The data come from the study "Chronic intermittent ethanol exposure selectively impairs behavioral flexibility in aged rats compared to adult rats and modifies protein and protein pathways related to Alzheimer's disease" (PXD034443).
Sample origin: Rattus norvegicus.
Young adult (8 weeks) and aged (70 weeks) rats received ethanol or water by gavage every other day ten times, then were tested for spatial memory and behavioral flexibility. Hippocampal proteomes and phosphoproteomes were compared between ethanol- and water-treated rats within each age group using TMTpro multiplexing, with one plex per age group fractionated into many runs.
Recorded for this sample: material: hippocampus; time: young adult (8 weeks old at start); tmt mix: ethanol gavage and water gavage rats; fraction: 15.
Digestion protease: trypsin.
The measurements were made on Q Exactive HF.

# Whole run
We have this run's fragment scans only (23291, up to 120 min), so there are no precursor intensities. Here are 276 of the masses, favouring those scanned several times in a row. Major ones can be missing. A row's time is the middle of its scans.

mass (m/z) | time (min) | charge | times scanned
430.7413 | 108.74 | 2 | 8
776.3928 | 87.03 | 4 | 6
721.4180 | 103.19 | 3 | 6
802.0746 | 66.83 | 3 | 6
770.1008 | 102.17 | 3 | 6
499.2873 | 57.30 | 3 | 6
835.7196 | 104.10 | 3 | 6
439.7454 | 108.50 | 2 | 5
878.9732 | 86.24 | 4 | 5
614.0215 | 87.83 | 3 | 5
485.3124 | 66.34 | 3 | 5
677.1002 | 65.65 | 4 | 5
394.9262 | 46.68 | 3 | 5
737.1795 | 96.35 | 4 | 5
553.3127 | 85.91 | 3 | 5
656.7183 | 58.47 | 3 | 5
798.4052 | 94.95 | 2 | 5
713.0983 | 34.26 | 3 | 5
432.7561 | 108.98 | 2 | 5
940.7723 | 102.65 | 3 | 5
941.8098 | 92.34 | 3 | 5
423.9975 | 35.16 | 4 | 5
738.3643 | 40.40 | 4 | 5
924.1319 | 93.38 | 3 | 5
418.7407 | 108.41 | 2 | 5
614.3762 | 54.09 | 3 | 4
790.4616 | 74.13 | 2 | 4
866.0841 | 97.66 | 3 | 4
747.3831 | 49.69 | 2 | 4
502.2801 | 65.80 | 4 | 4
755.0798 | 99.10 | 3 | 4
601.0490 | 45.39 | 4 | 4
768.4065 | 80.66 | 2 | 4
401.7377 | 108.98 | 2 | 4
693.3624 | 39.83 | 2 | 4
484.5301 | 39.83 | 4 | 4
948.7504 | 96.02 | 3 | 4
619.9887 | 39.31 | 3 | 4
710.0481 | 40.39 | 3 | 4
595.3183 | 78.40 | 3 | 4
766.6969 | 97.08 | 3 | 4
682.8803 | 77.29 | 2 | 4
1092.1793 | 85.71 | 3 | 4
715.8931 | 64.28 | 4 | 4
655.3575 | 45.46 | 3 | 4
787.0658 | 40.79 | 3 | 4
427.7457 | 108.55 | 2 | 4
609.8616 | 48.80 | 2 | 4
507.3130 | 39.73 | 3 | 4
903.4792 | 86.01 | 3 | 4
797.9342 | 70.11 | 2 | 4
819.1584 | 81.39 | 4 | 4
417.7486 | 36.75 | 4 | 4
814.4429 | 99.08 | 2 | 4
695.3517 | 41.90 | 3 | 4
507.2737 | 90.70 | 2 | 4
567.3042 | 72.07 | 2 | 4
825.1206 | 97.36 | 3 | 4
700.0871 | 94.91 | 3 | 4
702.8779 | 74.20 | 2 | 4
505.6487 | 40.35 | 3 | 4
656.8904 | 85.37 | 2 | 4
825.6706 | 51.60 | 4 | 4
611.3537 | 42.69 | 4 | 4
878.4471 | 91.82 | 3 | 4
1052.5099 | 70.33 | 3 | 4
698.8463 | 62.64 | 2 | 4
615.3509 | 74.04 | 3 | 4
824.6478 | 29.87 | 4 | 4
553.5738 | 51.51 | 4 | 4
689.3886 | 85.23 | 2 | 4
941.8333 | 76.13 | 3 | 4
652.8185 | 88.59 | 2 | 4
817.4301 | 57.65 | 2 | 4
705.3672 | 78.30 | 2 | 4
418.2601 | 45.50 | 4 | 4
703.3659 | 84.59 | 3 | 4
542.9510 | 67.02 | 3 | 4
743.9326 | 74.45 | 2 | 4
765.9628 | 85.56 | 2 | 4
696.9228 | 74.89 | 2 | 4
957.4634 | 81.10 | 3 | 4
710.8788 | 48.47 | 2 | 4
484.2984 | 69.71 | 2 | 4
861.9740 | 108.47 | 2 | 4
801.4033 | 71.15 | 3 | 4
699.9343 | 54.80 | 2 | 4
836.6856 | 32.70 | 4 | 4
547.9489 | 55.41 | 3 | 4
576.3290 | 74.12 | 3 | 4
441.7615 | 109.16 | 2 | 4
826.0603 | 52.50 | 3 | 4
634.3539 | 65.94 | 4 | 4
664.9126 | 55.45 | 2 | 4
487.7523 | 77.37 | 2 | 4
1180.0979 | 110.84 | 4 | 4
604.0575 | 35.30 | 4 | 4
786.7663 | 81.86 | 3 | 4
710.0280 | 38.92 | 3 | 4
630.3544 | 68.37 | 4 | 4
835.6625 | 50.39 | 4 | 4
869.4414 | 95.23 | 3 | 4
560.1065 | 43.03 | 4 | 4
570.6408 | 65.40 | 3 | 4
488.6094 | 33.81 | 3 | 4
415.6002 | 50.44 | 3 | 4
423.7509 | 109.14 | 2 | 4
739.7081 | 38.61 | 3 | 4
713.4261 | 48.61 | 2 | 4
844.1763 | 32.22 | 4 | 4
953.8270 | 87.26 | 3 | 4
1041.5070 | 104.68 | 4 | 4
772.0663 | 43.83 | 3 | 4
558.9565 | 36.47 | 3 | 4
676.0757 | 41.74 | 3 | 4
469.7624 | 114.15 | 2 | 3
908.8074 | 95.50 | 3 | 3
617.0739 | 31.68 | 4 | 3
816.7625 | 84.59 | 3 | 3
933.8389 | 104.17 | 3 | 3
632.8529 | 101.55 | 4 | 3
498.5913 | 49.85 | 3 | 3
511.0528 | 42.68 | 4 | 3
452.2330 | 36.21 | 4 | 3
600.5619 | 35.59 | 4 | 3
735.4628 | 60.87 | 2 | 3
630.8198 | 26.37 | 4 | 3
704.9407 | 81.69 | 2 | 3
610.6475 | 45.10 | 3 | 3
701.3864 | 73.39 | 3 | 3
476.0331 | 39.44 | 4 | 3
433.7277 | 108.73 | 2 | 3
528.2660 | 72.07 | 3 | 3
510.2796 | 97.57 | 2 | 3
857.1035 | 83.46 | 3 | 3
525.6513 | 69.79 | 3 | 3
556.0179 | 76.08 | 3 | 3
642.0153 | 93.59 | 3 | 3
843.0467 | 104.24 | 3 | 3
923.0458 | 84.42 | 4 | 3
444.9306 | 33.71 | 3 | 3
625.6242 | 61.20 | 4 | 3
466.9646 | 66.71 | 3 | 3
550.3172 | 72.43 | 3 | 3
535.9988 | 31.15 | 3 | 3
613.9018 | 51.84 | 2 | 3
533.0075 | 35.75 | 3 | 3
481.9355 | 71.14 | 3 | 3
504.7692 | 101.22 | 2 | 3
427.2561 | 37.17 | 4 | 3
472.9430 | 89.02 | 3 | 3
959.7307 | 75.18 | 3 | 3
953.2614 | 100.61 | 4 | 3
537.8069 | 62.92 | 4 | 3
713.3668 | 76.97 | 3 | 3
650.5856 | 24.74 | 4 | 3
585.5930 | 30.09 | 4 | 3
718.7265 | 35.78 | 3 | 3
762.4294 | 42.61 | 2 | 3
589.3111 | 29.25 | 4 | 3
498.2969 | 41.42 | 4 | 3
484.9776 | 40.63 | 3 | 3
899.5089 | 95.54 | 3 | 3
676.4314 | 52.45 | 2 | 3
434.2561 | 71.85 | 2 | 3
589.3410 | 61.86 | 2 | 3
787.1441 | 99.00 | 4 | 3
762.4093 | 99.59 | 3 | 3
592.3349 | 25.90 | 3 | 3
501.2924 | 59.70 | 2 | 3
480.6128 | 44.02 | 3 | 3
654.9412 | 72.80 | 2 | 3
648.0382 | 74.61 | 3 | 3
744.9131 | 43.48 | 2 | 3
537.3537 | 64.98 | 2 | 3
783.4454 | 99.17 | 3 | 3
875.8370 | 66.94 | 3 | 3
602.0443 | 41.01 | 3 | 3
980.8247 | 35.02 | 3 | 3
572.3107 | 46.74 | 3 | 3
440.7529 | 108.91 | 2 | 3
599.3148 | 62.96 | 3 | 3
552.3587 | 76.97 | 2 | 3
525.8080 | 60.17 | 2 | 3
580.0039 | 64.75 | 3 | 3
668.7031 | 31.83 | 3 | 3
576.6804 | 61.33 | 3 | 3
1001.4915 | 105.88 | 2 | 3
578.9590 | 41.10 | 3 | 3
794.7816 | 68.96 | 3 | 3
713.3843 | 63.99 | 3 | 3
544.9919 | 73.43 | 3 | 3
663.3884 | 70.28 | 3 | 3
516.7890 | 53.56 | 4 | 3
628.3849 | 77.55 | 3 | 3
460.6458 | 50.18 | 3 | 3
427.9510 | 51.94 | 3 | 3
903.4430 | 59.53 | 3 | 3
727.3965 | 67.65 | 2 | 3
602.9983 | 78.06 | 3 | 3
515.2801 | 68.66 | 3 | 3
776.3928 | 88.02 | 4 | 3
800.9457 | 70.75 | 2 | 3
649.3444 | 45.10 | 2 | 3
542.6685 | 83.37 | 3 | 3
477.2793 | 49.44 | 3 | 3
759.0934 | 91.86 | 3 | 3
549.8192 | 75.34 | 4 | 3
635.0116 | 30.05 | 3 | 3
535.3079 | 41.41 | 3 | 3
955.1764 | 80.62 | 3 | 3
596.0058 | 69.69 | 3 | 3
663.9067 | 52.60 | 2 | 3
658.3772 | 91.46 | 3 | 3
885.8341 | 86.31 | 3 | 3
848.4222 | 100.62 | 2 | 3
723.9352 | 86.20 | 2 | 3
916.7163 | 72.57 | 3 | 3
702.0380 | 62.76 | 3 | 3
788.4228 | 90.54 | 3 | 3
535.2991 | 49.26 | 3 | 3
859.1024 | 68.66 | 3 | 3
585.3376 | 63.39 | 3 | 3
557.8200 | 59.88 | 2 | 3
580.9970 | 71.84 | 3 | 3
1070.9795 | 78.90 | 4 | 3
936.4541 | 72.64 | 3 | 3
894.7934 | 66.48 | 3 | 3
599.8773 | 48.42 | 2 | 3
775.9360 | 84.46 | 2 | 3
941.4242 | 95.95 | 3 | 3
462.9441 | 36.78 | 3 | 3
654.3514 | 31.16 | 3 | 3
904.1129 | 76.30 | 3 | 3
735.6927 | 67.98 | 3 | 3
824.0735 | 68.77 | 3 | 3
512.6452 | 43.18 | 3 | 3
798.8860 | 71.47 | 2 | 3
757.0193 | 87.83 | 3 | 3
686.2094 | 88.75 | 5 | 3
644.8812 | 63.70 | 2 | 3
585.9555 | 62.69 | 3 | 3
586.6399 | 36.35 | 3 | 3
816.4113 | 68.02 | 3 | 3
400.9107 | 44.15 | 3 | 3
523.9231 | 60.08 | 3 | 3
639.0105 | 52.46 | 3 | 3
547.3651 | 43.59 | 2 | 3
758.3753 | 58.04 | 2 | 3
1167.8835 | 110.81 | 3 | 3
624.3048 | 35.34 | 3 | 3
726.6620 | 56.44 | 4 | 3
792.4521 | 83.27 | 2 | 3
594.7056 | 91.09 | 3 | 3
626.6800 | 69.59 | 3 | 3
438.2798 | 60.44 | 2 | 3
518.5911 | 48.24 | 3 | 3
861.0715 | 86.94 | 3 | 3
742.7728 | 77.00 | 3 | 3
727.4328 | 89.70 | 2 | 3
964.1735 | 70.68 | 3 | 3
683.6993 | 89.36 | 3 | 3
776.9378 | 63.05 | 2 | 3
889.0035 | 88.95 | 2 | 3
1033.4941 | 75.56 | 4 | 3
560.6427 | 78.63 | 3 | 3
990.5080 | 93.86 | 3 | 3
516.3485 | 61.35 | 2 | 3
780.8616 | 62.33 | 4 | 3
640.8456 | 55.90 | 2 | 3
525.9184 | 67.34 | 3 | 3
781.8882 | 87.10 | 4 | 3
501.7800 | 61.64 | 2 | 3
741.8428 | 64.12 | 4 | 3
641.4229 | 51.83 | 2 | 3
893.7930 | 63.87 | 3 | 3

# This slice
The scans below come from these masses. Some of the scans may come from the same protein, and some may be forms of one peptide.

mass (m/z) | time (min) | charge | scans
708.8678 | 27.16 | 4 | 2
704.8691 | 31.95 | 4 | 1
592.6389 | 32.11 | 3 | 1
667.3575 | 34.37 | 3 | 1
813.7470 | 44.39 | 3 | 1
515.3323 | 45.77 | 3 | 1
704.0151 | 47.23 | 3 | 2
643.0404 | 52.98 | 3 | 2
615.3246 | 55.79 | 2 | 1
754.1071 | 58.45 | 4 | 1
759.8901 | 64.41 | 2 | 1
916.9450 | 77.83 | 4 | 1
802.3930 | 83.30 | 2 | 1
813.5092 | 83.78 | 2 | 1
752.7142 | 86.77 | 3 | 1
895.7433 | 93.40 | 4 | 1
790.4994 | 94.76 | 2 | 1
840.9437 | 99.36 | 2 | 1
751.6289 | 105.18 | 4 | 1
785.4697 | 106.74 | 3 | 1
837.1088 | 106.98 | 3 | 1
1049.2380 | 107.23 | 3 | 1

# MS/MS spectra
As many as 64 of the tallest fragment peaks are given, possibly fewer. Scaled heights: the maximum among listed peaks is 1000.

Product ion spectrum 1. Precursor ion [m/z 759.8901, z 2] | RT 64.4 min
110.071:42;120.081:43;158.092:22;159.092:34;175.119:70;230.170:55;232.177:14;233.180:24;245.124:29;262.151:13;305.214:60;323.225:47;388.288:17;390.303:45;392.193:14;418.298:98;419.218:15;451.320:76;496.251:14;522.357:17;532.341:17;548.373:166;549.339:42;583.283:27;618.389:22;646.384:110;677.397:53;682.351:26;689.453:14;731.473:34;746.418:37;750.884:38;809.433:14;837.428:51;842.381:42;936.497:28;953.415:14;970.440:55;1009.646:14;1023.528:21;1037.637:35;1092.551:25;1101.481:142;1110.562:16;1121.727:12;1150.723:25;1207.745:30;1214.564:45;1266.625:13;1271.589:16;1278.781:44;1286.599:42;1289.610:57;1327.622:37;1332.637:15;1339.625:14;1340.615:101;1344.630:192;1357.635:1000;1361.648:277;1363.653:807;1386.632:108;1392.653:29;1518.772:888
Sequence: [TMTpro]-LMQC[Carbamidomethyl]VSSFSR, 99%
Identified fragments: 120.081 (F immonium), 158.092 (y1-NH3), 175.119 (y1), 245.124 (y2-NH3), 262.151 (y2), 305.214 (tag ion), 390.303 (a1), 392.193 (y3-NH3), 418.298 (b1), 496.251 (y4), 549.339 (b2), 583.283 (y5), 677.397 (b3), 682.351 (y6), 750.884 (prec-H2O(2+)), 809.433 (a4), 837.428 (b4), 842.381 (y7), 936.497 (b5), 953.415 (y8-NH3), 970.440 (y8), 1023.528 (b6), 1092.551 (b7-H2O), 1101.481 (y9), 1110.562 (b7), 1518.772 (prec)

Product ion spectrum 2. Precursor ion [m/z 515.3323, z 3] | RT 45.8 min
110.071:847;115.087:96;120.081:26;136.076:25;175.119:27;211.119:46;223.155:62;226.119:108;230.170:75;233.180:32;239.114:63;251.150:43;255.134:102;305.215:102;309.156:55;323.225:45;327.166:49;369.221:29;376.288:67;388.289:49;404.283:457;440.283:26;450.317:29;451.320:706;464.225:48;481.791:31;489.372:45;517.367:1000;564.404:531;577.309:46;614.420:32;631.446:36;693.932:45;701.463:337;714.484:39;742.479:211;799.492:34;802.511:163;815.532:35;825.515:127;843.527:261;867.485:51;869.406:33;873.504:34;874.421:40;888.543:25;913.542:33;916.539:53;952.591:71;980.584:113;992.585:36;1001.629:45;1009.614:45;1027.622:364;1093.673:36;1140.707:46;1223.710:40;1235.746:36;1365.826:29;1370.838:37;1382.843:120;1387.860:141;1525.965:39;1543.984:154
Sequence: [TMTpro]-VIPQTHIK[TMTpro], 99%
Identified fragments: 110.071 (H immonium), 211.119 (internal TH-CO), 223.155 (internal HI-CO), 226.119 (internal PQ), 239.114 (internal TH), 251.150 (internal HI), 305.215 (tag ion), 309.156 (internal PQT-H2O), 327.166 (internal PQT), 376.288 (a1), 404.283 (b1), 451.320 (y1), 464.225 (internal PQTH), 481.791 (b6-H2O(2+)), 489.372 (a2), 517.367 (b2), 564.404 (y2), 577.309 (internal PQTHI), 614.420 (b3), 701.463 (y3), 714.484 (a4), 742.479 (b4), 802.511 (y4), 815.532 (a5), 825.515 (b5-H2O), 843.527 (b5), 913.542 (y5-NH3), 952.591 (a6), 980.584 (b6), 1009.614 (y6-H2O), 1027.622 (y6), 1093.673 (b7), 1140.707 (y7), 1543.984 (prec)

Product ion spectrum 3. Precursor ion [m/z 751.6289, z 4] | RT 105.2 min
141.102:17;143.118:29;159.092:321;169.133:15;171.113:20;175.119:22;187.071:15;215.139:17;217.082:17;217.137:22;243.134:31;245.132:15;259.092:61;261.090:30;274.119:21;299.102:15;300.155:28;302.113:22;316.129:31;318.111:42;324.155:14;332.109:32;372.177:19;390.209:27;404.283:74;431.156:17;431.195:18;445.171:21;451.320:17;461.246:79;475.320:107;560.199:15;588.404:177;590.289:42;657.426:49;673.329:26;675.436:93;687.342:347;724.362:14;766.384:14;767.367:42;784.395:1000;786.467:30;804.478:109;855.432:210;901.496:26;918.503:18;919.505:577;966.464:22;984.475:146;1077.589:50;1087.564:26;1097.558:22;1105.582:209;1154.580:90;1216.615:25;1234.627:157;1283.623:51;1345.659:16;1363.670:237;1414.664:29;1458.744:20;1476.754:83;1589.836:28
Sequence: [TMTpro]-VALSEDWEEILMEGLEAPPEAGSAR, 99%
Identified fragments: 143.118 (internal GL-CO), 159.092 (W immonium), 171.113 (internal GL), 175.119 (y1), 187.071 (internal EG), 215.139 (internal EI-CO), 217.082 (internal SE), 217.137 (internal LM-CO), 243.134 (internal EI), 245.132 (internal LM), 259.092 (internal EE), 261.090 (internal ME), 274.119 (internal DW-CO), 300.155 (internal EGL), 302.113 (internal DW), 316.129 (internal WE), 318.111 (internal MEG), 324.155 (internal PPE), 332.109 (internal SED), 372.177 (internal EEI), 390.209 (y4), 404.283 (b1), 431.156 (internal EDW), 431.195 (internal LMEG), 445.171 (internal WEE), 461.246 (y5), 475.320 (b2), 560.199 (internal EDWE), 588.404 (b3), 590.289 (y6), 657.426 (b4-H2O), 675.436 (b4), 687.342 (y7), 766.384 (y8-H2O), 767.367 (y8-NH3), 784.395 (y8), 786.467 (b5-H2O), 804.478 (b5), 855.432 (y9), 901.496 (b6-H2O), 919.505 (b6), 966.464 (y10-H2O), 984.475 (y10), 1077.589 (a7), 1087.564 (b7-H2O), 1097.558 (y11), 1105.582 (b7), 1154.580 (y12), 1216.615 (b8-H2O), 1234.627 (b8), 1283.623 (y13), 1345.659 (b9-H2O), 1363.670 (b9), 1414.664 (y14), 1458.744 (b10-H2O), 1476.754 (b10), 1589.836 (b11)

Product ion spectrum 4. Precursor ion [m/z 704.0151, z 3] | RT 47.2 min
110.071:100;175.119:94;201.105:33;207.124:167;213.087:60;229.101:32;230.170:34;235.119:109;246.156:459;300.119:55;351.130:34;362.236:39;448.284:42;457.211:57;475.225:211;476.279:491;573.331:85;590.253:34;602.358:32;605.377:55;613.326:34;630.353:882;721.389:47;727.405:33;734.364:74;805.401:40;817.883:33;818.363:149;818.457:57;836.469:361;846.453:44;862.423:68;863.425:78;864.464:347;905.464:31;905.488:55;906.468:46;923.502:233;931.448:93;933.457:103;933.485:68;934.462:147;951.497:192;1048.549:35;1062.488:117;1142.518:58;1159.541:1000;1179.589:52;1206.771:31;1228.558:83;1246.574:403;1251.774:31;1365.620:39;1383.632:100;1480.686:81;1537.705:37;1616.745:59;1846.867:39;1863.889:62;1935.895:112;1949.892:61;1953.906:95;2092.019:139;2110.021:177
Sequence: [TMTpro]-GNPGPHSPMLDLDNDAR, 99%
Identified fragments: 110.071 (H immonium), 175.119 (y1), 201.105 (internal PM-CO), 207.124 (internal PH-CO), 229.101 (internal PM), 235.119 (internal PH), 246.156 (y2), 362.236 (b1), 448.284 (a2), 457.211 (y4-H2O), 475.225 (y4), 476.279 (b2), 573.331 (b3), 590.253 (y5), 602.358 (a4), 613.326 (b4-NH3), 630.353 (b4), 727.405 (b5), 817.883 (y15(2+)), 818.363 (y7), 836.469 (a6), 846.453 (b6-H2O), 864.464 (b6), 923.502 (a7), 931.448 (y8), 933.485 (b7-H2O), 934.462 (b7-NH3), 951.497 (b7), 1048.549 (b8), 1062.488 (y9), 1142.518 (y10-NH3), 1159.541 (y10), 1179.589 (b9), 1228.558 (y11-H2O), 1246.574 (y11), 1365.620 (y12-H2O), 1383.632 (y12), 1480.686 (y13), 1537.705 (y14), 1616.745 (y15-H2O), 1846.867 (b15-H2O), 2110.021 (prec)

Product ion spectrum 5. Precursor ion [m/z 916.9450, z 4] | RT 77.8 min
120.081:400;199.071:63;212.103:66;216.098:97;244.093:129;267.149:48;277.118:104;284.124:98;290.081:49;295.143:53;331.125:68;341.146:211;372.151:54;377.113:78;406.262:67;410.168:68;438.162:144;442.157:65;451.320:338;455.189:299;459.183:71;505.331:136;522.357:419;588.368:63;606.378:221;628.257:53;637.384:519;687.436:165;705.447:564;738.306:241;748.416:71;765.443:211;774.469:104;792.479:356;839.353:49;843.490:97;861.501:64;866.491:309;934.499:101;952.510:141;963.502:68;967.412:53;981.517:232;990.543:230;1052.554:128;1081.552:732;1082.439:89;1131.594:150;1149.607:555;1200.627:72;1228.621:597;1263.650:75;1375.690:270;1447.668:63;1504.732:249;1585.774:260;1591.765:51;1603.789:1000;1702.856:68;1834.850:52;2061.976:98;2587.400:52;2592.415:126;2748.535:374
Sequence: [TMTpro]-TVTVSC[Carbamidomethyl]EFFESQDQVPGGENPADTQDAK[TMTpro], 99%
Identified fragments: 120.081 (F immonium), 212.103 (internal NP), 216.098 (internal SQ), 244.093 (internal QD), 267.149 (internal FF-CO), 277.118 (internal EF), 284.124 (internal PAD), 290.081 (internal C[Carbamidomethyl]E), 295.143 (internal FF), 331.125 (internal SQD), 341.146 (internal ENP), 372.151 (internal QDQ), 377.113 (internal SC[Carbamidomethyl]E), 406.262 (b1), 451.320 (y1), 455.189 (internal PGGEN), 459.183 (internal SQDQ), 505.331 (b2), 522.357 (y2), 588.368 (b3-H2O), 606.378 (b3), 628.257 (internal PADTQD), 637.384 (y3), 687.436 (b4-H2O), 705.447 (b4), 748.416 (y4-NH3), 765.443 (y4), 774.469 (b5-H2O), 792.479 (b5), 866.491 (y5), 934.499 (b6-H2O), 952.510 (b6), 963.502 (y6-H2O), 981.517 (y6), 1052.554 (y7), 1081.552 (b7), 1131.594 (y8-H2O), 1149.607 (y8), 1200.627 (a8), 1228.621 (b8), 1263.650 (y9), 1375.690 (b9), 1504.732 (b10), 1585.774 (y13-H2O), 1591.765 (b11), 1603.789 (y13), 1702.856 (y14), 1834.850 (b13), 2061.976 (b15)

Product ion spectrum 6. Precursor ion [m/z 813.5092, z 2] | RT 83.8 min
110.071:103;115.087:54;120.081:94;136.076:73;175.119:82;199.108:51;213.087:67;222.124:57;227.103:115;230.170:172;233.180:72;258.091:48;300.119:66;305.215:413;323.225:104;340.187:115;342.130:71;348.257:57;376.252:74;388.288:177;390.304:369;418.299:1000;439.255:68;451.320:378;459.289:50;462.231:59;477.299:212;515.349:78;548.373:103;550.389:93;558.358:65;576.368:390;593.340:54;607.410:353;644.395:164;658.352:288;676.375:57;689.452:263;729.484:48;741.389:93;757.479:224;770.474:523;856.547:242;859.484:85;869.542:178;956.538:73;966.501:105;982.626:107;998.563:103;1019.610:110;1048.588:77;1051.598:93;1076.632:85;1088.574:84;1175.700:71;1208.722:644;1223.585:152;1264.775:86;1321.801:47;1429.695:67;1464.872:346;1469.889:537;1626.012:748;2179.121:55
Sequence: [TMTpro]-LPELVYGVK[TMTpro], 99%
Identified fragments: 136.076 (Y immonium), 199.108 (internal PE-CO), 227.103 (internal PE), 305.215 (tag ion), 340.187 (internal PEL), 390.304 (a1), 418.299 (b1), 439.255 (internal PELV), 451.320 (y1), 515.349 (b2), 550.389 (y2), 607.410 (y3), 644.395 (b3), 729.484 (a4), 757.479 (b4), 770.474 (y4), 856.547 (b5), 869.542 (y5), 982.626 (y6), 1019.610 (b6), 1076.632 (b7), 1175.700 (b8), 1208.722 (y8), 1626.012 (prec)

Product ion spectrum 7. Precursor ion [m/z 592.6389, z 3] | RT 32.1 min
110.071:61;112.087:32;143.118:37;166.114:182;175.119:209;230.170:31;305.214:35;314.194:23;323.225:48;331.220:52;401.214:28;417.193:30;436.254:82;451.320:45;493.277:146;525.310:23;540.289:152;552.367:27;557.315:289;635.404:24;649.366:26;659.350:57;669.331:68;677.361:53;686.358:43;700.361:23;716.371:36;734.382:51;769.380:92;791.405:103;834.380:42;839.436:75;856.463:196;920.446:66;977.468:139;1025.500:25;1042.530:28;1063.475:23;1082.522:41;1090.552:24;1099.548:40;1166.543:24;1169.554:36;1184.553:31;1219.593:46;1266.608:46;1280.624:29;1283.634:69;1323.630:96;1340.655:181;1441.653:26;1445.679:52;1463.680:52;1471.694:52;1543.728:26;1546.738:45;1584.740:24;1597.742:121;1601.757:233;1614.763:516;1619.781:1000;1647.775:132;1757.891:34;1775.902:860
Sequence: [TMTpro]-MGPSGGEGIEPERR, 99%
Identified fragments: 112.087 (R-NH3 immonium), 166.114 (y2(2+)), 175.119 (y1), 305.214 (tag ion), 314.194 (y2-NH3), 331.220 (y2), 436.254 (b1), 493.277 (b2), 540.289 (y4-NH3), 557.315 (y4), 649.366 (a4), 659.350 (b4-H2O), 669.331 (y5-NH3), 677.361 (b4), 686.358 (y5), 716.371 (b5-H2O), 734.382 (b5), 791.405 (b6), 839.436 (y7-NH3), 856.463 (y7), 920.446 (b7), 977.468 (b8), 1025.500 (y9-NH3), 1042.530 (y9), 1082.522 (y10-NH3), 1090.552 (b9), 1099.548 (y10), 1169.554 (y11-NH3), 1219.593 (b10), 1266.608 (y12-NH3), 1283.634 (y12), 1323.630 (y13-NH3), 1340.655 (y13), 1445.679 (b12), 1775.902 (prec)

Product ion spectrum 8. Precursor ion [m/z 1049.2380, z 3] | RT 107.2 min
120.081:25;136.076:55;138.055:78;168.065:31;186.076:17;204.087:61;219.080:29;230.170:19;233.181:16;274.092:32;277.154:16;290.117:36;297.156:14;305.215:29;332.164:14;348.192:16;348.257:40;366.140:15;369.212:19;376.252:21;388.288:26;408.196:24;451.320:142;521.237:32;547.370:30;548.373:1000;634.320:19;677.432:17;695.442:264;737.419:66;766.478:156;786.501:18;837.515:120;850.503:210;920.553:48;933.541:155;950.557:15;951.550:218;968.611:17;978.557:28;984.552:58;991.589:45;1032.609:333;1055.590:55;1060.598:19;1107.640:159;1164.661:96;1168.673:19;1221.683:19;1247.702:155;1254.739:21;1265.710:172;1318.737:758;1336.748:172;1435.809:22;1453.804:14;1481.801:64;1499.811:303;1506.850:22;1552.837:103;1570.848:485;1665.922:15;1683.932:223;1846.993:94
Sequence: [TMTpro]-ATM[Oxidation]LLTVGGTAYAIYMLAM[Oxidation]AAFPK[TMTpro], 99%
Identified fragments: 120.081 (F immonium), 136.076 (Y immonium), 219.080 (internal AM[Oxidation]), 277.154 (internal IY), 290.117 (internal AM[Oxidation]A), 305.215 (tag ion), 332.164 (internal LAM[Oxidation]), 348.192 (internal YAI), 348.257 (a1), 376.252 (b1), 408.196 (internal IYM), 451.320 (y1), 548.373 (y2), 677.432 (y3-H2O), 695.442 (y3), 737.419 (b4), 766.478 (y4), 786.501 (b5-CH4SO), 837.515 (y5), 850.503 (b5), 920.553 (y6-CH4SO), 933.541 (b6-H2O), 951.550 (b6), 984.552 (y6), 991.589 (y7-CH4SO), 1032.609 (b7-H2O), 1055.590 (y7), 1107.640 (b8), 1164.661 (b9), 1168.673 (y8), 1247.702 (b10-H2O), 1265.710 (b10), 1318.737 (b11-H2O), 1336.748 (b11), 1435.809 (b12-CH4SO), 1481.801 (b12-H2O), 1499.811 (b12), 1506.850 (b13-CH4SO), 1552.837 (b13-H2O), 1570.848 (b13), 1665.922 (b14-H2O), 1683.932 (b14), 1846.993 (b15)

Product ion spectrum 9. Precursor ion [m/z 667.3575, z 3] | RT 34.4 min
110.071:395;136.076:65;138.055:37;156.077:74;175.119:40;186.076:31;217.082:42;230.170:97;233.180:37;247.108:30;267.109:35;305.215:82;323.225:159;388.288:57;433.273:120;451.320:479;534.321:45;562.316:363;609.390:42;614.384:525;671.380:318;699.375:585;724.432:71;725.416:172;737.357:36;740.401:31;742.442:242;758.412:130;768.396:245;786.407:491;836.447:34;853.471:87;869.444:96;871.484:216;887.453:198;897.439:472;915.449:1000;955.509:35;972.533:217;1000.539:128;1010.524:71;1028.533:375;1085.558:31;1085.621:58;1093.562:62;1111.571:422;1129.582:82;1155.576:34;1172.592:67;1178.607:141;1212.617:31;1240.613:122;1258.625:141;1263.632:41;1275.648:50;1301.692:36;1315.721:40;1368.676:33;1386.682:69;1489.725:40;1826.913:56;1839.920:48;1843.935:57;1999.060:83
Sequence: [TMTpro]-QEHSELTEQYK[TMTpro], 99%
Identified fragments: 110.071 (H immonium), 136.076 (Y immonium), 217.082 (internal SE), 267.109 (internal EH), 305.215 (tag ion), 433.273 (b1), 451.320 (y1), 534.321 (a2), 562.316 (b2), 614.384 (y2), 671.380 (a3), 699.375 (b3), 724.432 (y3-H2O), 725.416 (y3-NH3), 742.442 (y3), 758.412 (a4), 768.396 (b4-H2O), 786.407 (b4), 853.471 (y4-H2O), 871.484 (y4), 887.453 (a5), 897.439 (b5-H2O), 915.449 (b5), 955.509 (y5-NH3), 972.533 (y5), 1000.539 (prec(2+)), 1010.524 (b6-H2O), 1028.533 (b6), 1085.621 (y6), 1111.571 (b7-H2O), 1129.582 (b7), 1240.613 (b8-H2O), 1258.625 (b8), 1301.692 (y8), 1368.676 (b9-H2O), 1386.682 (b9)

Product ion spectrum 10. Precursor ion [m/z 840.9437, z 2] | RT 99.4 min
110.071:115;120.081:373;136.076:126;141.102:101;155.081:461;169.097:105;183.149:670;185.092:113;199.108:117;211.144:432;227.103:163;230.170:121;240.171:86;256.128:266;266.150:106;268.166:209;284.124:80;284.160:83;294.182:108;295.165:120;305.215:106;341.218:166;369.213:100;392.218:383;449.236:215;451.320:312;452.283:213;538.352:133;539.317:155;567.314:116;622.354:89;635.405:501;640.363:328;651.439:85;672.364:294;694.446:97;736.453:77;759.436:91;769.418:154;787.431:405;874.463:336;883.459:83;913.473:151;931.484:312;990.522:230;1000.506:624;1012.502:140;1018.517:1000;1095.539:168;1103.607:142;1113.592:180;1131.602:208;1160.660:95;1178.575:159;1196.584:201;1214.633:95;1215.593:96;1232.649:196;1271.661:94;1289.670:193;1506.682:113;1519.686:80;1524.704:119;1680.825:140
Sequence: [TMTpro]-FSTFSGSITGPLY, 99%
Identified fragments: 120.081 (F immonium), 136.076 (Y immonium), 155.081 (internal GP), 183.149 (internal PL-CO), 211.144 (internal PL), 256.128 (internal TGP), 268.166 (internal GPL), 295.165 (y2), 305.215 (tag ion), 369.213 (internal ITGP), 392.218 (y3), 449.236 (y4), 452.283 (b1), 539.317 (b2), 622.354 (b3-H2O), 640.363 (b3), 759.436 (a4), 769.418 (b4-H2O), 787.431 (b4), 874.463 (b5), 913.473 (b6-H2O), 931.484 (b6), 990.522 (a7), 1000.506 (b7-H2O), 1018.517 (b7), 1103.607 (a8), 1113.592 (b8-H2O), 1131.602 (b8), 1214.633 (b9-H2O), 1232.649 (b9), 1271.661 (b10-H2O), 1289.670 (b10)

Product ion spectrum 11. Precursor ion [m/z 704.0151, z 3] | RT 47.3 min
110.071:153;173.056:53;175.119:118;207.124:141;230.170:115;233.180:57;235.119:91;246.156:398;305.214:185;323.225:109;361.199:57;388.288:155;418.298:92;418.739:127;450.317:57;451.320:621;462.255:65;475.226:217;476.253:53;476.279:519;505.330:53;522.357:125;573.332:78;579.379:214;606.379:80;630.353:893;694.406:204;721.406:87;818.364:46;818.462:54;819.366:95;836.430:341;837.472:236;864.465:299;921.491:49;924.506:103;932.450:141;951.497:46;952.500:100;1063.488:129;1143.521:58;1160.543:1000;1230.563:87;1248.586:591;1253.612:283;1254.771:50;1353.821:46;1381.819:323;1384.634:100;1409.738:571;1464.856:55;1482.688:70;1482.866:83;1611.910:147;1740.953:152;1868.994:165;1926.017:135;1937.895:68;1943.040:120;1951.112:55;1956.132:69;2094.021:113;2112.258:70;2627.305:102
The same precursor as scan 4 and at about the same time. The peaks in common include scan 4's b3, b4, b6, b7, y1, y2, y4 and y7.
Sequence: [TMTpro]-GNPGPHSPMLDLDNDAR, 99%
Identified fragments: 110.071 (H immonium), 175.119 (y1), 246.156 (y2), 305.214 (tag ion), 475.226 (y4), 476.253 (b7(2+)), 476.279 (b2), 573.332 (b3), 630.353 (b4), 818.364 (y7), 864.465 (b6), 951.497 (b7)

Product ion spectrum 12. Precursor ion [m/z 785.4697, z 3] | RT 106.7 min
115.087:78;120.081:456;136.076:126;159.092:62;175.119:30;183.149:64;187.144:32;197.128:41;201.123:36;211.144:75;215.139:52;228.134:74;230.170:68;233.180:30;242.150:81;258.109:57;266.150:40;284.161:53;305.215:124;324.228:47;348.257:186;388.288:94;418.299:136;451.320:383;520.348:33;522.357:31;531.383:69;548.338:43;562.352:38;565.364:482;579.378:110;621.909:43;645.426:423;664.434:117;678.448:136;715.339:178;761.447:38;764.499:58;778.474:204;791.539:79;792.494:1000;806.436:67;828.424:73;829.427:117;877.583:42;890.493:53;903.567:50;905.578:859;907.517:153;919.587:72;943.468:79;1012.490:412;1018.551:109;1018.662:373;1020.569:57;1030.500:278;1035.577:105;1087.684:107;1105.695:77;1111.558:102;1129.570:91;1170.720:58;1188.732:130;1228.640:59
Sequence: [TMTpro]-ILNFLLSTLQENVNK[TMTpro], 99%
Identified fragments: 120.081 (F immonium), 187.144 (internal TL-CO), 197.128 (internal TL-H2O), 201.123 (internal LS), 215.139 (internal TL), 228.134 (internal LN), 242.150 (internal LQ), 258.109 (internal QE), 305.215 (tag ion), 418.299 (b1), 451.320 (y1), 531.383 (b2), 548.338 (y2-NH3), 565.364 (y2), 645.426 (b3), 664.434 (y3), 761.447 (y4-NH3), 764.499 (a4), 778.474 (y4), 792.494 (b4), 877.583 (a5), 890.493 (y5-NH3), 905.578 (b5), 907.517 (y5), 1018.551 (y6-NH3), 1018.662 (b6), 1035.577 (y6), 1087.684 (b7-H2O), 1105.695 (b7), 1188.732 (b8-H2O)

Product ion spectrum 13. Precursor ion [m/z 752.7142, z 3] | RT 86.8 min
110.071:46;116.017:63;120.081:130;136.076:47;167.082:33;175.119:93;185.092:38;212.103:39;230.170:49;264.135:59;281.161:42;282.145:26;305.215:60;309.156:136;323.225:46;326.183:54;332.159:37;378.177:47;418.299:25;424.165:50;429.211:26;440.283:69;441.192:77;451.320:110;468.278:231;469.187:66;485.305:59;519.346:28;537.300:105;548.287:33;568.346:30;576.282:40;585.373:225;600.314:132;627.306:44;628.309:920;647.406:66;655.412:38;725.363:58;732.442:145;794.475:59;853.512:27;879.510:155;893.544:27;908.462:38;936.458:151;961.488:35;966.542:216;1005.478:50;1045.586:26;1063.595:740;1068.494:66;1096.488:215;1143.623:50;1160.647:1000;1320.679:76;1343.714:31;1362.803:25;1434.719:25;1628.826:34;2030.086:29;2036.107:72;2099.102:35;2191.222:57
Sequence: [TMTpro]-YC[Carbamidomethyl]PPNC[Carbamidomethyl]PPSFFPITVR, 99%
Identified fragments: 120.081 (F immonium), 136.076 (Y immonium), 167.082 (internal PS-H2O), 175.119 (y1), 185.092 (internal PS), 212.103 (internal PN), 264.135 (internal PPS-H2O), 282.145 (internal PPS), 305.215 (tag ion), 309.156 (internal PPN), 332.159 (internal PSF), 429.211 (internal PPSF), 440.283 (a1), 468.278 (b1), 469.187 (internal C[Carbamidomethyl]PPN), 568.346 (y5-NH3), 576.282 (internal PPSFF), 585.373 (y5), 600.314 (a2), 628.309 (b2), 725.363 (b3), 732.442 (y6), 879.510 (y7), 908.462 (a5), 936.458 (b5), 966.542 (y8), 1045.586 (y9-H2O), 1063.595 (y9), 1068.494 (a6), 1096.488 (b6), 1143.623 (y10-NH3), 1160.647 (y10), 1320.679 (y11), 1434.719 (y12), 1628.826 (y14)

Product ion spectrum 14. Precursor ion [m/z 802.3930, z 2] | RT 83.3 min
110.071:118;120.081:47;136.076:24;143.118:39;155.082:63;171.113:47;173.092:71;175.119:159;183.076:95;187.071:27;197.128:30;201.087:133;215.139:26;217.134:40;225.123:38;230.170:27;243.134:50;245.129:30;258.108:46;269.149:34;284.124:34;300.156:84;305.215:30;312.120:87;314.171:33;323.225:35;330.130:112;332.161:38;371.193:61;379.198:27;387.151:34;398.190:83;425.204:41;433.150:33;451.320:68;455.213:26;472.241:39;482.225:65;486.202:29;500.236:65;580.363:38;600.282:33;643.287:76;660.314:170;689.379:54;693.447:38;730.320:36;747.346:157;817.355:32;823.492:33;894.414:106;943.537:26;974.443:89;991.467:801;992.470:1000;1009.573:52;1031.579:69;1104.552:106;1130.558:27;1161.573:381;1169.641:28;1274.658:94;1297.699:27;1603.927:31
Sequence: EAELGLPFSPLC[Carbamidomethyl]DR, 99%
Identified fragments: 120.081 (F immonium), 143.118 (internal LG-CO), 171.113 (internal LG), 173.092 (a2), 175.119 (y1), 183.076 (b2-H2O), 201.087 (b2), 215.139 (internal EL-CO), 217.134 (internal PF-CO), 225.123 (internal EL-H2O), 243.134 (internal EL), 245.129 (internal PF), 300.156 (internal ELG), 312.120 (b3-H2O), 314.171 (internal AEL), 330.130 (b3), 332.161 (internal PFS), 371.193 (internal AELG), 425.204 (b4-H2O), 433.150 (y3-NH3), 472.241 (a5), 482.225 (b5-H2O), 486.202 (internal PLC[Carbamidomethyl]D), 500.236 (b5), 643.287 (y5-NH3), 660.314 (y5), 730.320 (y6-NH3), 747.346 (y6), 894.414 (y7), 974.443 (y8-NH3), 991.467 (y8), 992.470 (y8 isotope), 1104.552 (y9), 1161.573 (y10), 1274.658 (y11)

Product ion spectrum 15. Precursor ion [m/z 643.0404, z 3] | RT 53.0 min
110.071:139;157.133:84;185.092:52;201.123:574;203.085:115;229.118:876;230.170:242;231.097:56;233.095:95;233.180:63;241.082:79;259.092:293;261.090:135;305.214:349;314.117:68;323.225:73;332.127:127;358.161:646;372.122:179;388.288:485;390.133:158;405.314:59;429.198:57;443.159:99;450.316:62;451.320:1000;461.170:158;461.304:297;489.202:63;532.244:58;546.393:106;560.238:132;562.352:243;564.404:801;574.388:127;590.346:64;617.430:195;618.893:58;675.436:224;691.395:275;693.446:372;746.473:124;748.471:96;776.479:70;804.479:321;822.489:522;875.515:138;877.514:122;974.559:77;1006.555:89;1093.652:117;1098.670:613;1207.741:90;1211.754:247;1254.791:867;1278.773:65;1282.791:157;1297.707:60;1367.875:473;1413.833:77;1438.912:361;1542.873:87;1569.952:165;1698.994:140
Sequence: VEEMAIK[TMTpro]EEIK[TMTpro], 99%
Identified fragments: 201.123 (a2), 203.085 (internal MA), 229.118 (b2), 231.097 (internal EE-CO), 233.095 (internal EM-CO), 241.082 (internal EE-H2O), 259.092 (internal EE), 261.090 (internal EM), 305.214 (tag ion), 314.117 (internal EMA-H2O), 332.127 (internal EMA), 358.161 (b3), 372.122 (internal EEM-H2O), 390.133 (internal EEM), 451.320 (y1), 461.170 (internal EEMA), 489.202 (b4), 532.244 (a5), 546.393 (y2-H2O), 560.238 (b5), 562.352 (internal K[TMTpro]E), 564.404 (y2), 617.430 (internal AIK[TMTpro]), 618.893 (y5-H2O(2+)), 675.436 (y3-H2O), 691.395 (internal K[TMTpro]EE), 693.446 (y3), 746.473 (internal AIK[TMTpro]E), 748.471 (internal MAIK[TMTpro]), 776.479 (y8-H2O(2+)), 804.479 (y4-H2O), 822.489 (y4), 1254.791 (y5), 1367.875 (y6), 1438.912 (y7), 1569.952 (y8), 1698.994 (y9)

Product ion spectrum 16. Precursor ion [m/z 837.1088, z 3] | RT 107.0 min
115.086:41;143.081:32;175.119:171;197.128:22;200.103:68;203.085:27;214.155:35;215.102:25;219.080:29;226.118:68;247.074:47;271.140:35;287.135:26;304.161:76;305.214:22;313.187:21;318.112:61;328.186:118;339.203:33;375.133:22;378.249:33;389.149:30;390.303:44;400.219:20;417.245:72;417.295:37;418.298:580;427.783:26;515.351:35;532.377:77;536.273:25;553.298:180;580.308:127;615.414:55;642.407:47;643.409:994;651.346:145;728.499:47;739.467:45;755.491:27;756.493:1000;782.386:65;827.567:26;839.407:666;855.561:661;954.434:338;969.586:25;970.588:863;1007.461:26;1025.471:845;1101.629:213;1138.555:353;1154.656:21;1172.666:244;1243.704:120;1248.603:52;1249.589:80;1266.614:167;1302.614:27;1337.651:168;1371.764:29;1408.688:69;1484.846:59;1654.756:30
Sequence: [TMTpro]-LPQLVDMAAQIADGMAYIER, 99%
Identified fragments: 115.086 (internal AA-CO), 143.081 (internal AA), 175.119 (y1), 200.103 (internal AQ), 203.085 (internal MA), 215.102 (internal VD), 219.080 (internal DM-CO), 226.118 (internal PQ), 247.074 (internal DM), 271.140 (internal AAQ), 287.135 (y2-NH3), 304.161 (y2), 305.214 (tag ion), 313.187 (internal AQI), 318.112 (internal DMA), 328.186 (internal LVD), 339.203 (internal PQL), 375.133 (internal ADGM), 389.149 (internal DMAA), 390.303 (a1), 400.219 (y3-NH3), 417.245 (y3), 418.298 (b1), 515.351 (b2), 553.298 (internal PQLVD), 580.308 (y4), 615.414 (a3), 643.409 (b3), 651.346 (y5), 728.499 (a4), 739.467 (b4-NH3), 756.493 (b4), 782.386 (y6), 827.567 (a5), 839.407 (y7), 855.561 (b5), 954.434 (y8), 970.588 (b6), 1007.461 (y9-H2O), 1025.471 (y9), 1101.629 (b7), 1138.555 (y10), 1154.656 (b8-H2O), 1172.666 (b8), 1243.704 (b9), 1248.603 (y11-H2O), 1249.589 (y11-NH3), 1266.614 (y11), 1337.651 (y12), 1371.764 (b10), 1408.688 (y13), 1484.846 (b11), 1654.756 (y15)

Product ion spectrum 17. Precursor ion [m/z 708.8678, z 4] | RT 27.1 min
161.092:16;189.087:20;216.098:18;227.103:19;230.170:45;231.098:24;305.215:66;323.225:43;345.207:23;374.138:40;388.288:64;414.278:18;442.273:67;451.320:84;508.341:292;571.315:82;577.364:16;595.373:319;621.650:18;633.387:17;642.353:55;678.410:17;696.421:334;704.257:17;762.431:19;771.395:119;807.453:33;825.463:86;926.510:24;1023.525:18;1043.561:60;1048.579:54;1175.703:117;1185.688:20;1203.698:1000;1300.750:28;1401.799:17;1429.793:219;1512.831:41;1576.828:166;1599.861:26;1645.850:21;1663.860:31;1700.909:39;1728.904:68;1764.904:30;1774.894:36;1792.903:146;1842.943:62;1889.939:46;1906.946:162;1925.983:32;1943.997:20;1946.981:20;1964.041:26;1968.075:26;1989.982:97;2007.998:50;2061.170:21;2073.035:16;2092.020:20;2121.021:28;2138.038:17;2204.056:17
Sequence: [TMTpro]-HEAEK[TMTpro]PEM[Oxidation]SENTETSGK[TMTpro], 99%
Identified fragments: 161.092 (internal TS-CO), 189.087 (internal TS), 216.098 (internal NT), 227.103 (internal PE), 231.098 (internal TE), 305.215 (tag ion), 374.138 (internal PEM[Oxidation]), 414.278 (a1), 442.273 (b1), 451.320 (y1), 508.341 (y2), 571.315 (b2), 577.364 (y3-H2O), 595.373 (y3), 633.387 (internal AEK[TMTpro]), 642.353 (b3), 678.410 (y4-H2O), 696.421 (y4), 704.257 (internal PEM[Oxidation]SEN), 762.431 (internal EAEK[TMTpro]), 771.395 (b4), 807.453 (y5-H2O), 825.463 (y5), 926.510 (y6), 1023.525 (y7-NH3), 1175.703 (a5), 1185.688 (b5-H2O), 1203.698 (b5), 1300.750 (b6), 1401.799 (a7), 1429.793 (b7), 1512.831 (b8-CH4SO), 1576.828 (b8), 1599.861 (b9-CH4SO), 1645.850 (b9-H2O), 1663.860 (b9), 1728.904 (b10-CH4SO), 1764.904 (a10), 1774.894 (b10-H2O), 1792.903 (b10), 1842.943 (b11-CH4SO), 1906.946 (b11), 1943.997 (b12-CH4SO), 1989.982 (b12-H2O), 2007.998 (b12), 2073.035 (b13-CH4SO)

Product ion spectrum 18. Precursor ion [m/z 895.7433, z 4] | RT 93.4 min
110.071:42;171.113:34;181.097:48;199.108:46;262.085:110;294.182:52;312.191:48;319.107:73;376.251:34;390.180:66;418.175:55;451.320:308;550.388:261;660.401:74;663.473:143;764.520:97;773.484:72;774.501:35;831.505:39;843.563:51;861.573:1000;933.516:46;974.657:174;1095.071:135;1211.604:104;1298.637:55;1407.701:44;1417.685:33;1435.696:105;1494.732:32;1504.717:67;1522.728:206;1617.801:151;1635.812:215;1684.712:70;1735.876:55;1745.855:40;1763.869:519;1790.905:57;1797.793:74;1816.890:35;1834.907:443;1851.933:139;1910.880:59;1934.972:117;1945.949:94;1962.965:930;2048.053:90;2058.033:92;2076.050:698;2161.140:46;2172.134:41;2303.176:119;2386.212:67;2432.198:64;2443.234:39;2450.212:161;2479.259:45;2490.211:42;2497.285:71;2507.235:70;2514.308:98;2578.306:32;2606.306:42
Sequence: [TMTpro]-ALGNIC[Carbamidomethyl]YDSHSLQAQLINM[Oxidation]GVIPTLVK[TMTpro], 99%
Identified fragments: 110.071 (H immonium), 171.113 (internal LG), 181.097 (internal PT-H2O), 199.108 (internal PT), 262.085 (internal NM[Oxidation]), 294.182 (internal IPT-H2O), 312.191 (internal IPT), 319.107 (internal NM[Oxidation]G), 376.251 (b1), 418.175 (internal NM[Oxidation]GV), 451.320 (y1), 550.388 (y2), 660.401 (b4), 663.473 (y3), 764.520 (y4), 773.484 (b5), 843.563 (y5-H2O), 861.573 (y5), 933.516 (b6), 974.657 (y6), 1095.071 (b17(2+)), 1211.604 (b8), 1298.637 (b9), 1407.701 (a10), 1417.685 (b10-H2O), 1435.696 (b10), 1494.732 (a11), 1504.717 (b11-H2O), 1522.728 (b11), 1617.801 (b12-H2O), 1635.812 (b12), 1735.876 (a13), 1745.855 (b13-H2O), 1763.869 (b13), 1816.890 (b14-H2O), 1834.907 (b14), 1934.972 (a15), 1945.949 (b15-NH3), 1962.965 (b15), 2048.053 (a16), 2058.033 (b16-H2O), 2076.050 (b16), 2303.176 (b18), 2386.212 (b19-CH4SO), 2432.198 (b19-H2O), 2443.234 (b20-CH4SO), 2450.212 (b19), 2490.211 (b20-NH3), 2507.235 (b20), 2578.306 (a21), 2606.306 (b21)

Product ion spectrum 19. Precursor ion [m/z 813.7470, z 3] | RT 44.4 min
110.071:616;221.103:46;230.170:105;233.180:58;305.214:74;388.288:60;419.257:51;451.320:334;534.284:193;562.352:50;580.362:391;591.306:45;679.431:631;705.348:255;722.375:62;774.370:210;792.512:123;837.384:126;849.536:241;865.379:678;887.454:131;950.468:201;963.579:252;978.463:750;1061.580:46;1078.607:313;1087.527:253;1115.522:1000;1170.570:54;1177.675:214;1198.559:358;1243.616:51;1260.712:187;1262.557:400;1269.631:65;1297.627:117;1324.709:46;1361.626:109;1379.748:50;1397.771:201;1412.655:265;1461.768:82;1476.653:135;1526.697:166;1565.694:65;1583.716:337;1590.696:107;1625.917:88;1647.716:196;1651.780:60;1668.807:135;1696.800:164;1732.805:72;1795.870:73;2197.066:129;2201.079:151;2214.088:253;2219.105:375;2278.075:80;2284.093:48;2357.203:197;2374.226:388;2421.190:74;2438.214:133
Sequence: [TMTpro]-NDGNC[Carbamidomethyl]IHM[Oxidation]VDNGIVEK[TMTpro], 99%
Identified fragments: 110.071 (H immonium), 305.214 (tag ion), 419.257 (b1), 451.320 (y1), 534.284 (b2), 562.352 (y2-H2O), 580.362 (y2), 591.306 (b3), 679.431 (y3), 705.348 (b4), 792.512 (y4), 837.384 (a5), 849.536 (y5), 865.379 (b5), 950.468 (a6), 963.579 (y6), 978.463 (b6), 1061.580 (y7-NH3), 1078.607 (y7), 1087.527 (a7), 1115.522 (b7), 1177.675 (y8), 1198.559 (b8-CH4SO), 1260.712 (y9-CH4SO), 1262.557 (b8), 1297.627 (b9-CH4SO), 1324.709 (y9), 1361.626 (b9), 1397.771 (y10-CH4SO), 1412.655 (b10-CH4SO), 1461.768 (y10), 1476.653 (b10), 1526.697 (b11-CH4SO), 1583.716 (b12-CH4SO), 1590.696 (b11), 1647.716 (b12), 1696.800 (b13-CH4SO), 1795.870 (b14-CH4SO)

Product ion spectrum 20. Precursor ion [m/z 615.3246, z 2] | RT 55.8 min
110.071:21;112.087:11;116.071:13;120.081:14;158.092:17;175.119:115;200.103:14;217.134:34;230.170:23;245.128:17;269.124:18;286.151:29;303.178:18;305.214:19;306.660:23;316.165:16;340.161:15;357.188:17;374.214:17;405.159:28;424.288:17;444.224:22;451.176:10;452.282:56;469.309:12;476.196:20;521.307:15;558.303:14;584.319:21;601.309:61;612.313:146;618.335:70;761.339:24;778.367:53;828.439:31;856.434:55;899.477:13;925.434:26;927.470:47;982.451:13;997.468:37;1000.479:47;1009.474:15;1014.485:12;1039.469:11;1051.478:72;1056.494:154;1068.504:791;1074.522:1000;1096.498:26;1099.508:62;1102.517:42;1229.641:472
Sequence: [TMTpro]-FC[Carbamidomethyl]PFAQR, 99%
Identified fragments: 112.087 (R-NH3 immonium), 120.081 (F immonium), 158.092 (y1-NH3), 175.119 (y1), 286.151 (y2-NH3), 303.178 (y2), 305.214 (tag ion), 357.188 (y3-NH3), 374.214 (y3), 424.288 (a1), 452.282 (b1), 584.319 (a2), 601.309 (y5-NH3), 612.313 (b2), 618.335 (y5), 761.339 (y6-NH3), 778.367 (y6), 828.439 (a4), 856.434 (b4), 899.477 (a5), 927.470 (b5), 1229.641 (prec)

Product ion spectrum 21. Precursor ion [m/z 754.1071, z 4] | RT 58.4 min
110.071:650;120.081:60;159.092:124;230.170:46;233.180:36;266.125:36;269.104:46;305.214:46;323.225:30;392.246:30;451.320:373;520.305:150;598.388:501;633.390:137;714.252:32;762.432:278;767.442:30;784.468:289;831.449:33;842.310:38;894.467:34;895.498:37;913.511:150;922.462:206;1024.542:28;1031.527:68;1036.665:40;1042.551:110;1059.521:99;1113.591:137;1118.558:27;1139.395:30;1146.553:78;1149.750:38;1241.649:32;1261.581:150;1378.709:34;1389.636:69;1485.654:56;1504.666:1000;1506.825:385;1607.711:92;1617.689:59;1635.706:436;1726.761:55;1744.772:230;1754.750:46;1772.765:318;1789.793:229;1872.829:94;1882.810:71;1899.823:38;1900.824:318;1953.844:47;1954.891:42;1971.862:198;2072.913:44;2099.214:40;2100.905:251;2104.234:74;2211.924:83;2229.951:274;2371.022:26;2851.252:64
Sequence: [TMTpro]-SQLEC[Carbamidomethyl]HSDQN[Deamidated]MHQAEEWFK[TMTpro], 98%
Identified fragments: 110.071 (H immonium), 120.081 (F immonium), 159.092 (W immonium), 266.125 (internal HQ), 305.214 (tag ion), 392.246 (b1), 451.320 (y1), 520.305 (b2), 598.388 (y2), 633.390 (b3), 762.432 (b4), 767.442 (y3-NH3), 784.468 (y3), 894.467 (a5), 895.498 (y4-H2O), 913.511 (y4), 922.462 (b5), 1024.542 (y5-H2O), 1031.527 (a6), 1042.551 (y5), 1059.521 (b6), 1113.591 (y6), 1118.558 (a7), 1146.553 (b7), 1241.649 (y7), 1261.581 (b8), 1378.709 (y8), 1389.636 (b9), 1504.666 (b10), 1607.711 (a11), 1617.689 (b11-H2O), 1635.706 (b11), 1744.772 (a12), 1754.750 (b12-H2O), 1772.765 (b12), 1872.829 (a13), 1882.810 (b13-H2O), 1900.824 (b13), 1953.844 (b14-H2O), 1954.891 (y13), 1971.862 (b14), 2072.913 (a15), 2100.905 (b15), 2211.924 (b16-H2O), 2229.951 (b16)

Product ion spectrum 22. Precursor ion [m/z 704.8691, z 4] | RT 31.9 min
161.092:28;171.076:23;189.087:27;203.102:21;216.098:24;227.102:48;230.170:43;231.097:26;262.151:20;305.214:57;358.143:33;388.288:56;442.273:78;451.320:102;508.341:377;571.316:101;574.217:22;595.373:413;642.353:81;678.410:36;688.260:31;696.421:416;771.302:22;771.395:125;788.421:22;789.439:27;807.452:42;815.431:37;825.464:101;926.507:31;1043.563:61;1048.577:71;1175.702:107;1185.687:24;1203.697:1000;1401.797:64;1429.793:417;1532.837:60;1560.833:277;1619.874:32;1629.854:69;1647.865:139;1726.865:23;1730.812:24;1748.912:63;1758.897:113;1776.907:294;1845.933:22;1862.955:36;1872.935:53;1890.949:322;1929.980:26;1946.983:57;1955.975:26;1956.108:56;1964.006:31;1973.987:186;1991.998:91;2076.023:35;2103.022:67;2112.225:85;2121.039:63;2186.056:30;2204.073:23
Relative to scan 17, the neutral mass is about 15.99 Da lighter. Recurring here: scan 17's b5, b7, y1, y2, y3, y4, y5 and y6. Shifted by that mass: that scan's b8 to 1560.833, b9 to 1647.865, b10 to 1776.907, b11 to 1890.949, b12 to 1991.998.
Sequence: [TMTpro]-HEAEK[TMTpro]PEMSENTETSGK[TMTpro], 99%
Identified fragments: 161.092 (internal TS-CO), 171.076 (internal TS-H2O), 189.087 (internal TS), 203.102 (internal TE-CO), 216.098 (internal NT), 227.102 (internal PE), 231.097 (internal TE), 305.214 (tag ion), 358.143 (internal PEM), 442.273 (b1), 451.320 (y1), 508.341 (y2), 571.316 (b2), 574.217 (internal PEMSE), 595.373 (y3), 642.353 (b3), 678.410 (y4-H2O), 688.260 (internal PEMSEN), 696.421 (y4), 771.395 (b4), 807.452 (y5-H2O), 815.431 (b9-H2O(2+)), 825.464 (y5), 926.507 (y6), 1175.702 (a5), 1185.687 (b5-H2O), 1203.697 (b5), 1401.797 (a7), 1429.793 (b7), 1532.837 (a8), 1560.833 (b8), 1619.874 (a9), 1629.854 (b9-H2O), 1647.865 (b9), 1748.912 (a10), 1758.897 (b10-H2O), 1776.907 (b10), 1862.955 (a11), 1872.935 (b11-H2O), 1890.949 (b11), 1964.006 (a12), 1973.987 (b12-H2O), 1991.998 (b12), 2103.022 (b13-H2O), 2121.039 (b13), 2204.073 (b14-H2O)

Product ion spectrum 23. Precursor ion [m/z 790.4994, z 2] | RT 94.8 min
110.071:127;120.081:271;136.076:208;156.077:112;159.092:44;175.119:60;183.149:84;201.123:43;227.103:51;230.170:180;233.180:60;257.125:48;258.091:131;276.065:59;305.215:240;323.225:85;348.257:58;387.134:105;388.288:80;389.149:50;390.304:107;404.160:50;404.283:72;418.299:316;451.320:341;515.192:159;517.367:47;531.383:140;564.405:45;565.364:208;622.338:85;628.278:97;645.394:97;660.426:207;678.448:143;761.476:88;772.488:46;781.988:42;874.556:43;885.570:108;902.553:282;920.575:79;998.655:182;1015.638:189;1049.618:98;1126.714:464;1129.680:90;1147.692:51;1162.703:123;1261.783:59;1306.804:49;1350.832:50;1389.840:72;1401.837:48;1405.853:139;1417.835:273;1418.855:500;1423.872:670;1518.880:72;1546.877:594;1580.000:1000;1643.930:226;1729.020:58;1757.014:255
Sequence: [TMTpro]-LLEELLNK[TMTpro], 99%
Identified fragments: 305.215 (tag ion), 390.304 (a1), 418.299 (b1), 451.320 (y1), 531.383 (b2), 565.364 (y2), 660.426 (b3), 678.448 (y3), 781.988 (prec-NH3(2+)), 874.556 (a5), 902.553 (b5), 920.575 (y5), 1015.638 (b6), 1049.618 (y6), 1129.680 (b7), 1162.703 (y7), 1580.000 (prec)

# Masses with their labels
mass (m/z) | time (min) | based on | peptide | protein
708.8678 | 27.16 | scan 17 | [TMTpro]-HEAEK[TMTpro]PEM[Oxidation]SENTETSGK[TMTpro] | Lima1
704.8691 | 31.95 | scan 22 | [TMTpro]-HEAEK[TMTpro]PEMSENTETSGK[TMTpro] | Lima1
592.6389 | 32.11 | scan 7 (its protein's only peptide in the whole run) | [TMTpro]-MGPSGGEGIEPERR | Lasp1 (rests on one peptide)
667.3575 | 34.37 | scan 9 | [TMTpro]-QEHSELTEQYK[TMTpro] | Calcoco1
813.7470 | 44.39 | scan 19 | [TMTpro]-NDGNC[Carbamidomethyl]IHM[Oxidation]VDNGIVEK[TMTpro] | Rap1gds1
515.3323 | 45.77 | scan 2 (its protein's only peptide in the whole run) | [TMTpro]-VIPQTHIK[TMTpro] | Gemin4 (rests on one peptide)
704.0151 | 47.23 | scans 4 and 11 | [TMTpro]-GNPGPHSPMLDLDNDAR | Exoc2
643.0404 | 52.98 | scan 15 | VEEMAIK[TMTpro]EEIK[TMTpro] | Nefm
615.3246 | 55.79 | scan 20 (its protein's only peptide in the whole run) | [TMTpro]-FC[Carbamidomethyl]PFAQR | Gsto1 (rests on one peptide)
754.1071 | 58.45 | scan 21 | [TMTpro]-SQLEC[Carbamidomethyl]HSDQN[Deamidated]MHQAEEWFK[TMTpro] | Nefm
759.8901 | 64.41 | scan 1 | [TMTpro]-LMQC[Carbamidomethyl]VSSFSR | Exoc2
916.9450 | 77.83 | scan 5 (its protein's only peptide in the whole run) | [TMTpro]-TVTVSC[Carbamidomethyl]EFFESQDQVPGGENPADTQDAK[TMTpro] | Fetub (rests on one peptide)
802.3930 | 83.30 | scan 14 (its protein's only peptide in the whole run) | EAELGLPFSPLC[Carbamidomethyl]DR | Pde1b (or a close relative) (rests on one peptide)
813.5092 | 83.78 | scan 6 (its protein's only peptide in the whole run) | [TMTpro]-LPELVYGVK[TMTpro] | Irgm (rests on one peptide)
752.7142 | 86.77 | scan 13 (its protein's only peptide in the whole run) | [TMTpro]-YC[Carbamidomethyl]PPNC[Carbamidomethyl]PPSFFPITVR | Limk1 (rests on one peptide)
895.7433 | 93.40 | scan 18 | [TMTpro]-ALGNIC[Carbamidomethyl]YDSHSLQAQLINM[Oxidation]GVIPTLVK[TMTpro] | Rap1gds1
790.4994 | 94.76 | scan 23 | [TMTpro]-LLEELLNK[TMTpro] | Exoc2
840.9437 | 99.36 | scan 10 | [TMTpro]-FSTFSGSITGPLY | Nefm
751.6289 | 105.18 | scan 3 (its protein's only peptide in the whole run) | [TMTpro]-VALSEDWEEILMEGLEAPPEAGSAR | Palm3 (rests on one peptide)
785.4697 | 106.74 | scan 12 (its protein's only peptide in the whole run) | [TMTpro]-ILNFLLSTLQENVNK[TMTpro] | Xpo5 (rests on one peptide)
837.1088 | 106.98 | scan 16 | [TMTpro]-LPQLVDMAAQIADGMAYIER | Yes1
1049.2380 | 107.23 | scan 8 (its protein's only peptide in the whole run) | [TMTpro]-ATM[Oxidation]LLTVGGTAYAIYMLAM[Oxidation]AAFPK[TMTpro] | Cox7a2 (rests on one peptide)

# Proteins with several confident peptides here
- Scans 1, 4, 11 and 23: 3 peptides of Exocyst complex component 2 (Exoc2, O54921). These scans cover residues 398-414, 839-848 and 895-902 of its 924 residues.
- Scans 10, 15 and 21: 3 peptides of Neurofilament medium polypeptide (Nefm, P12839). These scans cover residues 274-292, 411-423 and 585-595 of its 846 residues.
- Scans 18 and 19: 2 peptides of Rap1 GTPase-GDP dissociation stimulator 1 (Rap1gds1, F1M7Y3). These scans cover residues 112-138 and 297-312 of its 558 residues.